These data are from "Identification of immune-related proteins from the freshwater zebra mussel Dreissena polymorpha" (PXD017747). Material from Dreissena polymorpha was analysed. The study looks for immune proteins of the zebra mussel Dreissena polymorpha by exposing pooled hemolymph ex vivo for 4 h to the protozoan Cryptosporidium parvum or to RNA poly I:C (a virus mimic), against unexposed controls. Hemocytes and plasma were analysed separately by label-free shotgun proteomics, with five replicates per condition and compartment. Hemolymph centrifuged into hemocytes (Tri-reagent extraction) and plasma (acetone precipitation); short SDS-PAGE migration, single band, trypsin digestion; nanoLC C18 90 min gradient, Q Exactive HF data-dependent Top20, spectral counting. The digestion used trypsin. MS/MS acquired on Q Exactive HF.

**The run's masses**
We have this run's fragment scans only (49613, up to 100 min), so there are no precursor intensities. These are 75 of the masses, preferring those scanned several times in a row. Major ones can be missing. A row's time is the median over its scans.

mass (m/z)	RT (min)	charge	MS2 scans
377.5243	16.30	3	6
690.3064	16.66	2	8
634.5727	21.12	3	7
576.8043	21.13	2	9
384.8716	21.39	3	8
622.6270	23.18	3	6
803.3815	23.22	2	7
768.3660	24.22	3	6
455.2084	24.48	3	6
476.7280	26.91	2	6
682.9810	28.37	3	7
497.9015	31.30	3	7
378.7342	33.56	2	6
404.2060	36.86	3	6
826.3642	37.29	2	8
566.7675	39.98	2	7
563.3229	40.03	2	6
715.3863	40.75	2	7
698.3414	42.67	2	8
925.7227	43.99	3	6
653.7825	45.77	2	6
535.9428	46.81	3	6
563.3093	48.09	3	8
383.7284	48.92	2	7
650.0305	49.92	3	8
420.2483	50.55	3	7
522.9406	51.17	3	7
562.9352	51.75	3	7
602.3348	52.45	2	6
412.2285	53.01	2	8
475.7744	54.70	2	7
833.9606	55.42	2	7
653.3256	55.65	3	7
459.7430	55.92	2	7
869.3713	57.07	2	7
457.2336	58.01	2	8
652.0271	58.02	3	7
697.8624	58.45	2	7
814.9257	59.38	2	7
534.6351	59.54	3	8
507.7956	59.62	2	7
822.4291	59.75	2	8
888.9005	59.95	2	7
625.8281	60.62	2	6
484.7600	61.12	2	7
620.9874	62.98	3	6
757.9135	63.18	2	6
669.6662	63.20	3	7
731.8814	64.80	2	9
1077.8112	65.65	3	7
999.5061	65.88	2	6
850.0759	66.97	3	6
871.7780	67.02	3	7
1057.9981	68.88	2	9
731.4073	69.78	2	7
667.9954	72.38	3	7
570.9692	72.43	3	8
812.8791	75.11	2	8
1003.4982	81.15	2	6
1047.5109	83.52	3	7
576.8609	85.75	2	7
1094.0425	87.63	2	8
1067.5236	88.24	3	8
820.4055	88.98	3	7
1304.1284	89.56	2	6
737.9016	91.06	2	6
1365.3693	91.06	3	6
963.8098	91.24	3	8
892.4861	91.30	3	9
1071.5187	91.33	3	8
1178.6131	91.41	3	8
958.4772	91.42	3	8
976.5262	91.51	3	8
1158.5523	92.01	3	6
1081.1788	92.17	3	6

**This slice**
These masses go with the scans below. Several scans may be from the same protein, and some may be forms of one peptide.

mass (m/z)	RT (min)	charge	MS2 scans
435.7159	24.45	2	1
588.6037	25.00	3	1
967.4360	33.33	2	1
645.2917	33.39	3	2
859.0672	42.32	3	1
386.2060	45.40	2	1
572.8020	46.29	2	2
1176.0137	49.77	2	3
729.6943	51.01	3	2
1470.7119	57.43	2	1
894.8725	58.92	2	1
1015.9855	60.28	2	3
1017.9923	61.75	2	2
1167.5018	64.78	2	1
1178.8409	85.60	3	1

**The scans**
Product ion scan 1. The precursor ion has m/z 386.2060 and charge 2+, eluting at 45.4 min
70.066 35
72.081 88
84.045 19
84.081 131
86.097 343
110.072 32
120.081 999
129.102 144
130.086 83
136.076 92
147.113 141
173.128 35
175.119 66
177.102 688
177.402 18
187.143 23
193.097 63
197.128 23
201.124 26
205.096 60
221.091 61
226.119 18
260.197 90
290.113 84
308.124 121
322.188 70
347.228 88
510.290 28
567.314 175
Putative peptide: GFGYSLK 0.99
Protein: Fibrinogen C-terminal domain-containing protein (DPMN_129885, A0A9D4H6P2)
Identified fragments: 147.113 y1, 260.197 y2, 347.228 y3, 510.290 y4, 567.314 y5, 205.096 b2, 129.102 y1-18, 130.086 y1-17, 177.102 a2, 173.128 int(SL-28), 193.097 int(GY-28), 201.124 int(SL), 221.091 int(GY), 290.113 int(GYS-18), 308.124 int(GYS), 84.081 Imm-K-17, 86.097 Imm-L/I, 120.081 Imm-F, 136.076 Imm-Y

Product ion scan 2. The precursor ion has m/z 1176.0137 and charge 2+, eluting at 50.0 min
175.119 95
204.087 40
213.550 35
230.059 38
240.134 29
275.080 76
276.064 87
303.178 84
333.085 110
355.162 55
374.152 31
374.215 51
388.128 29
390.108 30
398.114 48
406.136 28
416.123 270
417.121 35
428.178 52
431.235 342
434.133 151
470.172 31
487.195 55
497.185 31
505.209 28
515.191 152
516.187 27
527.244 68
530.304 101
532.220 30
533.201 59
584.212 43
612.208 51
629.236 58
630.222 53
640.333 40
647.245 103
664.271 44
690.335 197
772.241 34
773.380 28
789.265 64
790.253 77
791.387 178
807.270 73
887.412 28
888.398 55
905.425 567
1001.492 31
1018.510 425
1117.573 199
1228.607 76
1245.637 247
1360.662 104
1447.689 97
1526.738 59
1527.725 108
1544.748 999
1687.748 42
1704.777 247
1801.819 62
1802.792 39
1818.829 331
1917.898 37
Putative peptide: C[Carbamidomethyl]DGTVNC[Carbamidomethyl]PSDQVINTC[Carbamidomethyl]VGAQR 0.99
Protein: Uncharacterized protein (DPMN_031328, A0A9D4M2D1)
Identified fragments: 175.119 y1, 303.178 y2, 374.215 y3, 431.235 y4, 530.304 y5, 690.335 y6, 791.387 y7, 905.425 y8, 1018.510 y9, 1117.573 y10, 1245.637 y11, 1360.662 y12, 1447.689 y13, 1544.748 y14, 1704.777 y15, 1818.829 y16, 1917.898 y17, 276.064 b2, 333.085 b3, 434.133 b4, 533.201 b5, 647.245 b6, 807.270 b7, 887.412 y8-18, 888.398 y8-17, 1001.492 y9-17, 1228.607 y11-17, 1526.738 y14-18, 1527.725 y14-17, 1687.748 y15-17, 416.123 b4-18, 515.191 b5-18, 629.236 b6-18, 630.222 b6-17, 789.265 b7-18, 790.253 b7-17, 406.136 a4, 505.209 a5, 275.080 int(NC[Carbamidomethyl]), 374.152 int(VNC[Carbamidomethyl]), 428.178 int(PSDQ), 527.244 int(PSDQV), 640.333 int(PSDQVI)

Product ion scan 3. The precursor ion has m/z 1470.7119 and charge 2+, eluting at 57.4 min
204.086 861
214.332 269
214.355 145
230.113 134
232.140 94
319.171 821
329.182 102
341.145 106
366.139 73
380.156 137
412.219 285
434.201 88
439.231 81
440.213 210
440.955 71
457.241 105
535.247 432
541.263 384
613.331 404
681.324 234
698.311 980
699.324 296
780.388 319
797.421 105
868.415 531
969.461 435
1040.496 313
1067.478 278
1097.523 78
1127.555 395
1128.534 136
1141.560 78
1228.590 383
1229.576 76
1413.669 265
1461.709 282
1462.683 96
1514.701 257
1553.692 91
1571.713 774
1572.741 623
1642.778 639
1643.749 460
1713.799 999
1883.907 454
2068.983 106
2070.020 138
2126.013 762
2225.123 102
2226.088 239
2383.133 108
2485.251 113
Putative peptide: QTAGVTGTVGGQGIAAGTGQTSATGIYTDSGR 0.99
Protein: Uncharacterized protein (DPMN_031328, A0A9D4M2D1)
Identified fragments: 232.140 y2, 319.171 y3, 434.201 y4, 535.247 y5, 698.311 y6, 868.415 y8, 969.461 y9, 1040.496 y10, 1228.590 y12, 1413.669 y14, 1514.701 y15, 1571.713 y16, 1642.778 y17, 1713.799 y18, 1883.907 y20, 2068.983 y22, 2126.013 y23, 2383.133 y26, 230.113 b2, 457.241 b5, 1553.692 y16-18, 341.145 b4-17, 439.231 b5-18, 440.213 b5-17, 541.263 b6-17, 699.324 b8-17, 797.421 b9-18, 1097.523 b13-17, 2226.088 b26-17, 1461.709 p-18(2+), 329.182 int(TAGV)

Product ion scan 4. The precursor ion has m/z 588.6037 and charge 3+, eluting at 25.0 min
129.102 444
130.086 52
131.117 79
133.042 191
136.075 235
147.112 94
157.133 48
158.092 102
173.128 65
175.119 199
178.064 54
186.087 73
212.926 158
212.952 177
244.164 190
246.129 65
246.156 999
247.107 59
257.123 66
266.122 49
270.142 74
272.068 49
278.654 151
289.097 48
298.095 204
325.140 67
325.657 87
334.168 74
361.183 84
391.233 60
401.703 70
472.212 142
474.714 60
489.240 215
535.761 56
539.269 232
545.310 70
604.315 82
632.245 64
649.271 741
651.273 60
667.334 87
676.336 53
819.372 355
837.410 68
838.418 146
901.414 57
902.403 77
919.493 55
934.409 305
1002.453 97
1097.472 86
Putative peptide: KLC[Carbamidomethyl]HQYDGIC[Carbamidomethyl]QDAR 0.99
Protein: Uncharacterized protein (DPMN_071989, A0A9D4BW61)
Identified fragments: 175.119 y1, 246.156 y2, 361.183 y3, 489.240 y4, 649.271 y5, 325.140 y5(2+), 819.372 y7, 934.409 y8, 1097.472 y9, 539.269 b4, 270.142 b4(2+), 667.334 b5, 334.168 b5(2+), 1002.453 b8, 158.092 y1-17, 472.212 y4-17, 632.245 y5-17, 325.657 b5-17(2+), 266.122 int(HQ), 289.097 int(C[Carbamidomethyl]Q), 298.095 int(C[Carbamidomethyl]H), 133.042 Imm-C(cam), 136.075 Imm-Y

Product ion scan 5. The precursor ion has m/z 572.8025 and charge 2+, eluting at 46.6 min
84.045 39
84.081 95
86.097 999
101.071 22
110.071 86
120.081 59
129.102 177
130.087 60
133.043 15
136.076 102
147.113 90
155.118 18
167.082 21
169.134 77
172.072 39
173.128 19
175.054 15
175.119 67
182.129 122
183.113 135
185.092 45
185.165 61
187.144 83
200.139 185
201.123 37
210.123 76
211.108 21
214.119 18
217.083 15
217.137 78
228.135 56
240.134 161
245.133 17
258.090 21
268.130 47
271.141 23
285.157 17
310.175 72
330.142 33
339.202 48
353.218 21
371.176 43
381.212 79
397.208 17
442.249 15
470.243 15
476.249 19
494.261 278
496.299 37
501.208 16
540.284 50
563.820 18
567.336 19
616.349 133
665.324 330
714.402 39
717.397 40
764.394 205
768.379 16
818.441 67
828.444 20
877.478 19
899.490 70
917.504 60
Putative peptide: N[Ammonia-loss]GIIVGNPSYK 0.55
Protein: a variant or close relative of Sushi domain-containing protein (DPMN_152131, A0A9D4J3L5), if the peptide is right
Identified fragments: 147.113 y1, 310.175 y2, 397.208 y3, 494.261 y4, 665.324 y6, 764.394 y7, 877.478 y8, 268.130 b3, 381.212 b4, 129.102 y1-18, 130.087 y1-17, 476.249 y4-18, 240.134 a3, 353.218 a4, 167.082 int(PS-18), 172.072 int(GN), 185.092 int(PS), 271.141 int(VGN), 84.081 Imm-K-17, 86.097 Imm-L/I, 136.076 Imm-Y

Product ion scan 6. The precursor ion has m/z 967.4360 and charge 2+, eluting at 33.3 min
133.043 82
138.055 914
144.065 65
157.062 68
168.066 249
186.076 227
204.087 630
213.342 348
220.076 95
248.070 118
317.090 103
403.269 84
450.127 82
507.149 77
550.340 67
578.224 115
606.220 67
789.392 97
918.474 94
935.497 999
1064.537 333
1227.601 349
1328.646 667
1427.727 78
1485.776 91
Putative peptide: C[Carbamidomethyl]SSDGVTYEPNSSFQKK 0.99
Protein: Uncharacterized protein (DPMN_031328, A0A9D4M2D1)
Identified fragments: 403.269 y3, 550.340 y4, 935.497 y8, 1064.537 y9, 1227.601 y10, 1328.646 y11, 1427.727 y12, 248.070 b2, 450.127 b4, 507.149 b5, 606.220 b6, 918.474 y8-17, 317.090 b3-18, 133.043 a1, 220.076 a2, 578.224 a6

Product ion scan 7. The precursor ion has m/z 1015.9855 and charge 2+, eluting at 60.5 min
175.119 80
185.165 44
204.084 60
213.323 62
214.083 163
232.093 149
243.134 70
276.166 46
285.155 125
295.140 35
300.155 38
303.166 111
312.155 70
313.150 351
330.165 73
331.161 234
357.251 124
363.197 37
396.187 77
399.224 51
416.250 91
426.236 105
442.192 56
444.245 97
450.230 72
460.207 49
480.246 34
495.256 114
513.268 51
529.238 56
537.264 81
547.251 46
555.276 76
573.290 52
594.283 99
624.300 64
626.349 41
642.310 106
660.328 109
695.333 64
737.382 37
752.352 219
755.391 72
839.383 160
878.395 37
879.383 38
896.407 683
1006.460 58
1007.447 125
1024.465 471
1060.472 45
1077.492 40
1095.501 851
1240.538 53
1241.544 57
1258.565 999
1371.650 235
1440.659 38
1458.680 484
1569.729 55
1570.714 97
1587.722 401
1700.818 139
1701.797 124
Putative peptide: SGSVIESLYAQGSGTGSSSTR 0.99
Protein: Uncharacterized protein (DPMN_031328, A0A9D4M2D1)
Identified fragments: 175.119 y1, 276.166 y2, 363.197 y3, 450.230 y4, 537.264 y5, 594.283 y6, 695.333 y7, 752.352 y8, 839.383 y9, 896.407 y10, 1024.465 y11, 1095.501 y12, 1258.565 y13, 1371.650 y14, 1458.680 y15, 1587.722 y16, 1700.818 y17, 232.093 b3, 331.161 b4, 444.245 b5, 573.290 b6, 878.395 y10-18, 879.383 y10-17, 1006.460 y11-18, 1007.447 y11-17, 1077.492 y12-18, 1241.544 y13-17, 1440.659 y15-18, 214.083 b3-18, 313.150 b4-18, 426.236 b5-18, 555.276 b6-18, 642.310 b7-18, 755.391 b8-18, 303.166 a4, 416.250 a5, 243.134 int(IE), 312.155 int(IES-18), 330.165 int(IES)

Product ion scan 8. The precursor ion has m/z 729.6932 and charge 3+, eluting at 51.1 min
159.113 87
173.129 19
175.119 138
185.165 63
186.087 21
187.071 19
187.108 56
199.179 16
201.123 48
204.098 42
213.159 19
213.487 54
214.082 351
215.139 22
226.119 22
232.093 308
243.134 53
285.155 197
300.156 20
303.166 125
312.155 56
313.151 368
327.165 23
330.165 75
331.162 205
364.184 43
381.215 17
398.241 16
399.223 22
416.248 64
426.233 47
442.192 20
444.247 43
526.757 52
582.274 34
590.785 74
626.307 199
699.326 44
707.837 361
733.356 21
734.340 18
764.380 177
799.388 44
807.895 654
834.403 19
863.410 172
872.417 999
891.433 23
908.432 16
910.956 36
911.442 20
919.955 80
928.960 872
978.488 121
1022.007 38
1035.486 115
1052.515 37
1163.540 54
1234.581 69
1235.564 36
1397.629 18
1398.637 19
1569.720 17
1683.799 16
Against scan 7, the neutral mass is about 156.10 Da heavier. The peaks in common include scan 7's b3, b4, b5 and y1. Shifted by that mass: scan 7's y10 to 1052.515 (y11 here).
Putative peptide: SGSVIESLYAQGSGTGSSSTRR 0.99
Protein: Uncharacterized protein (DPMN_031328, A0A9D4M2D1)
Identified fragments: 175.119 y1, 1052.515 y11, 526.757 y11(2+), 590.785 y12(2+), 626.307 y13(2+), 707.837 y14(2+), 764.380 y15(2+), 807.895 y16(2+), 872.417 y17(2+), 928.960 y18(2+), 978.488 y19(2+), 1022.007 y20(2+), 232.093 b3, 331.162 b4, 444.247 b5, 733.356 y7-17, 834.403 y8-17, 891.433 y9-17, 1035.486 y11-17, 1163.540 y12-17, 582.274 y12-17(2+), 1234.581 y13-17, 1397.629 y14-17, 699.326 y14-17(2+), 799.388 y16-17(2+), 863.410 y17-18(2+), 919.955 y18-18(2+), 214.082 b3-18, 313.151 b4-18, 426.233 b5-18, 204.098 a3, 303.166 a4, 416.248 a5, 159.113 int(SV-28), 173.129 int(SL-28), 185.165 int(VI-28), 186.087 int(QG), 187.108 int(SV), 201.123 int(SL), 213.159 int(VI), 215.139 int(IE-28), 243.134 int(IE), 312.155 int(IES-18), 330.165 int(IES), 364.184 int(SLY), 1398.637 y14-17+i

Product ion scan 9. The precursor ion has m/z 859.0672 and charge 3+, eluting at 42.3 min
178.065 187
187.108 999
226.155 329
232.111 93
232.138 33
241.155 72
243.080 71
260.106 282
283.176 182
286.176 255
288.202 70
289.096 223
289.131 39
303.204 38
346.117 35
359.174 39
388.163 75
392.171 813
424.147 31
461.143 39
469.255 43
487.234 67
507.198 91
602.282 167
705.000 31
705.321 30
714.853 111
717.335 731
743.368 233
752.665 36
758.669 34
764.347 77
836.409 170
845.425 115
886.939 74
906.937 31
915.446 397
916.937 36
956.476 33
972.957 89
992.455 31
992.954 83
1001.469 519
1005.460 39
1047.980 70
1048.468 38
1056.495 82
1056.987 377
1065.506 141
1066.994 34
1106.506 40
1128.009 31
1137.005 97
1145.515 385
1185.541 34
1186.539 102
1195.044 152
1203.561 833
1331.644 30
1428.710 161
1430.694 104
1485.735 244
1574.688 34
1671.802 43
Putative peptide: SVVC[Carbamidomethyl]QGDGTWGPKPTC[Carbamidomethyl]KPLDC[Carbamidomethyl]GR 0.99
Protein: a variant or close relative of Sushi domain-containing protein (DPMN_152131, A0A9D4J3L5)
Identified fragments: 232.138 y2, 392.171 y3, 507.198 y4, 717.335 y6, 359.174 y6(2+), 845.425 y7, 1005.460 y8, 1106.506 y9, 1203.561 y10, 602.282 y10(2+), 1331.644 y11, 1428.710 y12, 714.853 y12(2+), 1485.735 y13, 743.368 y13(2+), 1671.802 y14, 836.409 y14(2+), 886.939 y15(2+), 915.446 y16(2+), 972.957 y17(2+), 1001.469 y18(2+), 1065.506 y19(2+), 1145.515 y20(2+), 1195.044 y21(2+), 187.108 b2, 286.176 b3, 1185.541 y10-18, 1186.539 y10-17, 906.937 y16-17(2+), 992.455 y18-18(2+), 992.954 y18-17(2+), 1056.495 y19-18(2+), 1056.987 y19-17(2+), 1137.005 y20-17(2+), 226.155 int(PK), 232.111 int(VC[Carbamidomethyl]-28), 260.106 int(VC[Carbamidomethyl]), 283.176 int(GPK), 289.096 int(C[Carbamidomethyl]Q), 289.131 int(C[Carbamidomethyl]K), 346.117 int(C[Carbamidomethyl]QG), 388.163 int(VC[Carbamidomethyl]Q), 461.143 int(C[Carbamidomethyl]QGD), 469.255 int(WGPK), 487.234 int(VVC[Carbamidomethyl]Q)

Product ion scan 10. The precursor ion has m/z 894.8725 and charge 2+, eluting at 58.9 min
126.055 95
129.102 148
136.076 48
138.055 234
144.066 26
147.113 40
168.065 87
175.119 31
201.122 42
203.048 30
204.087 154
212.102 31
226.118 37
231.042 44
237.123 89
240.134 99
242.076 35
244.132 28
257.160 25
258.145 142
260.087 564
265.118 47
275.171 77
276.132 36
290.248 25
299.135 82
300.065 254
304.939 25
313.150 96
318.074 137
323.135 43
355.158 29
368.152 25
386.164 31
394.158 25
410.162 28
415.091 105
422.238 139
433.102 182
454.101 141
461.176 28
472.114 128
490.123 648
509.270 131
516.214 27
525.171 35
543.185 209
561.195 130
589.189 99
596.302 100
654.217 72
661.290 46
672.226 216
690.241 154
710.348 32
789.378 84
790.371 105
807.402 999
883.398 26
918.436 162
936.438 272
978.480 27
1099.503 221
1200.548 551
Putative peptide: C[Pyro-carbamidomethyl]SSDGVTYEPNSSFQK 0.75
Protein: Uncharacterized protein (DPMN_031328, A0A9D4M2D1), if the peptide is right
Identified fragments: 147.113 y1, 275.171 y2, 422.238 y3, 509.270 y4, 596.302 y5, 710.348 y6, 807.402 y7, 936.438 y8, 1099.503 y9, 1200.548 y10, 231.042 b2, 318.074 b3, 433.102 b4, 490.123 b5, 589.189 b6, 690.241 b7, 129.102 y1-18, 257.160 y2-18, 258.145 y2-17, 789.378 y7-18, 790.371 y7-17, 918.436 y8-18, 300.065 b3-18, 415.091 b4-18, 472.114 b5-18, 672.226 b7-18, 203.048 a2, 561.195 a6, 201.122 int(VT), 212.102 int(PN), 237.123 int(TY-28), 242.076 int(SDG-18), 260.087 int(SDG), 265.118 int(TY), 276.132 int(FQ), 299.135 int(PNS), 386.164 int(PNSS), 394.158 int(TYE), 661.290 int(PNSSFQ), 136.076 Imm-Y

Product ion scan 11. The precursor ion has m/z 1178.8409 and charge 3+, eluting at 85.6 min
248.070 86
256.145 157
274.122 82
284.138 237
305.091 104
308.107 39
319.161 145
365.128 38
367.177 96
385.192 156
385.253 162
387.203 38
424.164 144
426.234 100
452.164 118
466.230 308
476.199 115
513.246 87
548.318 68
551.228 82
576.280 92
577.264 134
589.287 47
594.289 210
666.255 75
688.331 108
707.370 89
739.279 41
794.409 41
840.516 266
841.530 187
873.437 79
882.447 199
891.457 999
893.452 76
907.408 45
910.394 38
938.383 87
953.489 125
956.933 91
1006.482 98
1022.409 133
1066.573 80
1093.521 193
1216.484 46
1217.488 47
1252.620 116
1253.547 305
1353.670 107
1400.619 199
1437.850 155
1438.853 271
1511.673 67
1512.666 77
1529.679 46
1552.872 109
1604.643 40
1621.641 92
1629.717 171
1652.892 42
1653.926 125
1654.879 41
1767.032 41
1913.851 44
Putative peptide: SC[Carbamidomethyl]GFVC[Carbamidomethyl]GGIYDYAGNPWTQFC[Carbamidomethyl]SDPSLQFDGK isolated at M+1 0.98
Protein: Profilin (DPMN_138957, A0A9D4G4V5)
Identified fragments: 319.161 y3, 466.230 y4, 594.289 y5, 707.370 y6, 794.409 y7, 891.457 y8, 1006.482 y9, 1093.521 y10, 1253.547 y11, 1400.619 y12, 1629.717 y14, 956.933 y16(2+), 248.070 b2, 305.091 b3, 452.164 b4, 551.228 b5, 938.383 b9, 1216.484 b11, 1621.641 b15, 576.280 y5-18, 577.264 y5-17, 873.437 y8-18, 424.164 a4, 910.394 a9, 256.145 int(PW-28), 284.138 int(PW), 308.107 int(FC[Carbamidomethyl]), 365.128 int(C[Carbamidomethyl]GF), 426.234 int(PSLQ), 513.246 int(PWTQ), 688.331 int(PSLQFD), 1217.488 b11+i

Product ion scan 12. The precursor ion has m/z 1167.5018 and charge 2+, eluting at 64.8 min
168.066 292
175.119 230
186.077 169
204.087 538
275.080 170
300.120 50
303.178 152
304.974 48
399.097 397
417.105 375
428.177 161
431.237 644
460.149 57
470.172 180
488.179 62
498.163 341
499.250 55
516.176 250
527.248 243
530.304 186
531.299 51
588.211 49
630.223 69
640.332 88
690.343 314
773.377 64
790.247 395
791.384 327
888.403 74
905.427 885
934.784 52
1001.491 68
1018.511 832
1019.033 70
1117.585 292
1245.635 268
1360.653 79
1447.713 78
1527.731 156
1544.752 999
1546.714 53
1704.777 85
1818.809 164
Relative to scan 2, the neutral mass is about 17.02 Da lighter. Recurring here: scan 2's y9, y10, y11, y12, y13, y14, y15 and y16. Moved by the same mass: scan 2's b4 to 417.105, b5 to 516.176, b6 to 630.223, b7 to 790.247.
Putative peptide: C[Pyro-carbamidomethyl]DGTVNC[Carbamidomethyl]PSDQVINTC[Carbamidomethyl]VGAQR 0.70
Protein: Uncharacterized protein (DPMN_031328, A0A9D4M2D1), if the peptide is right
Identified fragments: 175.119 y1, 303.178 y2, 431.237 y4, 530.304 y5, 690.343 y6, 791.384 y7, 905.427 y8, 1018.511 y9, 1117.585 y10, 1245.635 y11, 1360.653 y12, 1447.713 y13, 1544.752 y14, 1704.777 y15, 1818.809 y16, 417.105 b4, 516.176 b5, 630.223 b6, 790.247 b7, 773.377 y7-18, 888.403 y8-17, 1001.491 y9-17, 1527.731 y14-17, 399.097 b4-18, 498.163 b5-18, 488.179 a5, 275.080 int(NC[Carbamidomethyl]), 300.120 int(PSD), 428.177 int(PSDQ), 460.149 int(C[Carbamidomethyl]PSD), 527.248 int(PSDQV), 640.332 int(PSDQVI)

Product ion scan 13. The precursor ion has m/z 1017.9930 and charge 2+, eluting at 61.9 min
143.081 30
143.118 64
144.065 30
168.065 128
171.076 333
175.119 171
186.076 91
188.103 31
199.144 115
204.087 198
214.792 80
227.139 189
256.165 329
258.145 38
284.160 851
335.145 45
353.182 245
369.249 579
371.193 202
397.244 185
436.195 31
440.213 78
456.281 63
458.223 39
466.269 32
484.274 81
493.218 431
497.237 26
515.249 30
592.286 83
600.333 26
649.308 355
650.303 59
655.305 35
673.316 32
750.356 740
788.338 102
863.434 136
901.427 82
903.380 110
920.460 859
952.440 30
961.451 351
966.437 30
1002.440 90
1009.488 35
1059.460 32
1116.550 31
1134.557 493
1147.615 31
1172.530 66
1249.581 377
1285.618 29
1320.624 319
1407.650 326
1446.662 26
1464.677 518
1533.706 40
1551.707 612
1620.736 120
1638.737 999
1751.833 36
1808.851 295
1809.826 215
Putative peptide: LP[Oxidation]GISSGSADDVGITGVGTC[Carbamidomethyl]R 0.90
Protein: Uncharacterized protein (DPMN_031328, A0A9D4M2D1)
Identified fragments: 175.119 y1, 335.145 y2, 436.195 y3, 493.218 y4, 592.286 y5, 649.308 y6, 750.356 y7, 863.434 y8, 920.460 y9, 1134.557 y11, 1249.581 y12, 1320.624 y13, 1407.650 y14, 1464.677 y15, 1551.707 y16, 1638.737 y17, 1751.833 y18, 1808.851 y19, 961.451 y20(2+), 227.139 b2, 284.160 b3, 397.244 b4, 484.274 b5, 901.427 b10, 1172.530 b13, 1285.618 b14, 1116.550 y11-18, 1446.662 y15-18, 1533.706 y16-18, 1620.736 y17-18, 952.440 y20-18(2+), 466.269 b5-18, 199.144 a2, 256.165 a3, 369.249 a4, 456.281 a5, 143.081 int(P[Oxidation]G-28), 171.076 int(P[Oxidation]G), 258.145 int(GIS), 371.193 int(P[Oxidation]GIS), 458.223 int(P[Oxidation]GISS), 515.249 int(P[Oxidation]GISSG)

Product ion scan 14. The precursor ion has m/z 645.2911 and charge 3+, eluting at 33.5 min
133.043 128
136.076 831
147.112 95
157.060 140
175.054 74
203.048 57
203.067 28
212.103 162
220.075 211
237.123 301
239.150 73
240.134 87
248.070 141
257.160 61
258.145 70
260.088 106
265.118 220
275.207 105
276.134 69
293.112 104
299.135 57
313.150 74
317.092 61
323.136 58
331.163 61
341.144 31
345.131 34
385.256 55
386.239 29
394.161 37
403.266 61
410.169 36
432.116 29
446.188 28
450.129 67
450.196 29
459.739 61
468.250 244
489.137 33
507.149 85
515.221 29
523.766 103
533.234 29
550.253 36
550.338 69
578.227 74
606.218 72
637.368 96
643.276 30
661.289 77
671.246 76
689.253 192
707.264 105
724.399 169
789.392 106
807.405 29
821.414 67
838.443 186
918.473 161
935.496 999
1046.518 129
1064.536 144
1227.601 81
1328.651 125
Same neutral mass as scan 6, in a different charge state and at about the same time. The peaks in common include that scan's b5, b6, y3, y4, y8, y9, y10 and y11.
Putative peptide: C[Carbamidomethyl]SSDGVTYEPNSSFQKK 0.99
Protein: Uncharacterized protein (DPMN_031328, A0A9D4M2D1)
Identified fragments: 147.112 y1, 275.207 y2, 403.266 y3, 550.338 y4, 637.368 y5, 724.399 y6, 838.443 y7, 935.496 y8, 468.250 y8(2+), 1064.536 y9, 1227.601 y10, 1328.651 y11, 248.070 b2, 450.129 b4, 507.149 b5, 606.218 b6, 707.264 b7, 385.256 y3-18, 386.239 y3-17, 821.414 y7-17, 918.473 y8-17, 459.739 y8-17(2+), 1046.518 y9-18, 523.766 y9-18(2+), 317.092 b3-18, 432.116 b4-18, 489.137 b5-18, 689.253 b7-18, 133.043 a1, 220.075 a2, 578.227 a6, 203.067 int(SD), 212.103 int(PN), 237.123 int(TY-28), 240.134 int(GVT-18), 257.160 int(QK), 258.145 int(GVT), 260.088 int(SDG), 265.118 int(TY), 276.134 int(FQ), 293.112 int(YE), 299.135 int(PNS), 323.136 int(EPN-18), 341.144 int(EPN), 394.161 int(TYE), 450.196 int(SSFQ), 533.234 int(PNSSF), 136.076 Imm-Y

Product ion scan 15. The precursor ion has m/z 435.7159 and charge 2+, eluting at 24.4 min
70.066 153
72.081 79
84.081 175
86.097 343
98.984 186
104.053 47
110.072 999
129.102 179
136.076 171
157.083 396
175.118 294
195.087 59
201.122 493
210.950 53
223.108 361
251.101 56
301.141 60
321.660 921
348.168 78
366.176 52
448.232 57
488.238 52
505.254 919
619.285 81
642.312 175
Putative peptide: DIHGLC[Carbamidomethyl]R 0.95
Protein: Uncharacterized protein (DPMN_071989, A0A9D4BW61)
Identified fragments: 175.118 y1, 448.232 y3, 505.254 y4, 642.312 y5, 321.660 y5(2+), 366.176 b3, 348.168 b3-18, 201.122 a2, 195.087 int(HG), 86.097 Imm-L/I, 110.072 Imm-H

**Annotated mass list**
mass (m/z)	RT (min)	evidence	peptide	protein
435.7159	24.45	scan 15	DIHGLC[Carbamidomethyl]R	Uncharacterized protein (A0A9D4BW61)
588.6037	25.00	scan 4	KLC[Carbamidomethyl]HQYDGIC[Carbamidomethyl]QDAR	Uncharacterized protein (A0A9D4BW61)
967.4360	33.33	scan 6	C[Carbamidomethyl]SSDGVTYEPNSSFQKK	Uncharacterized protein (A0A9D4M2D1)
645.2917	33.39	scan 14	C[Carbamidomethyl]SSDGVTYEPNSSFQKK	Uncharacterized protein (A0A9D4M2D1)
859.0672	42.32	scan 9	SVVC[Carbamidomethyl]QGDGTWGPKPTC[Carbamidomethyl]KPLDC[Carbamidomethyl]GR	a variant or close relative of Sushi domain-containing protein (A0A9D4J3L5)
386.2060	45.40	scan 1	GFGYSLK	Fibrinogen C-terminal domain-containing protein (A0A9D4H6P2)
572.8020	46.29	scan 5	N[Ammonia-loss]GIIVGNPSYK (uncertain)	a variant or close relative of Sushi domain-containing protein (A0A9D4J3L5), if the peptide is right
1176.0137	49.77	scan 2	C[Carbamidomethyl]DGTVNC[Carbamidomethyl]PSDQVINTC[Carbamidomethyl]VGAQR	Uncharacterized protein (A0A9D4M2D1)
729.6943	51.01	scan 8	SGSVIESLYAQGSGTGSSSTRR	Uncharacterized protein (A0A9D4M2D1)
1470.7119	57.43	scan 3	QTAGVTGTVGGQGIAAGTGQTSATGIYTDSGR	Uncharacterized protein (A0A9D4M2D1)
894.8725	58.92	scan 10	C[Pyro-carbamidomethyl]SSDGVTYEPNSSFQK (uncertain)	Uncharacterized protein (A0A9D4M2D1), if the peptide is right
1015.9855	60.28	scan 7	SGSVIESLYAQGSGTGSSSTR	Uncharacterized protein (A0A9D4M2D1)
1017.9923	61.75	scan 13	LP[Oxidation]GISSGSADDVGITGVGTC[Carbamidomethyl]R	Uncharacterized protein (A0A9D4M2D1)
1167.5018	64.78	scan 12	C[Pyro-carbamidomethyl]DGTVNC[Carbamidomethyl]PSDQVINTC[Carbamidomethyl]VGAQR (uncertain)	Uncharacterized protein (A0A9D4M2D1), if the peptide is right
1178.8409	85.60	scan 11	SC[Carbamidomethyl]GFVC[Carbamidomethyl]GGIYDYAGNPWTQFC[Carbamidomethyl]SDPSLQFDGK isolated at M+1	Profilin (A0A9D4G4V5)

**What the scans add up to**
- Scans 2, 3, 6, 7, 8, 13 and 14: 6 peptides of Uncharacterized protein (DPMN_031328, A0A9D4M2D1). These scans cover residues 9-30, 38-54, 66-118 and 131-151 of its 179 residues. Scans 10 and 12 may belong here too.
- Scans 4 and 15: 2 peptides of Uncharacterized protein (DPMN_071989, A0A9D4BW61). These scans cover residues 27-40 and 61-67 of its 89 residues.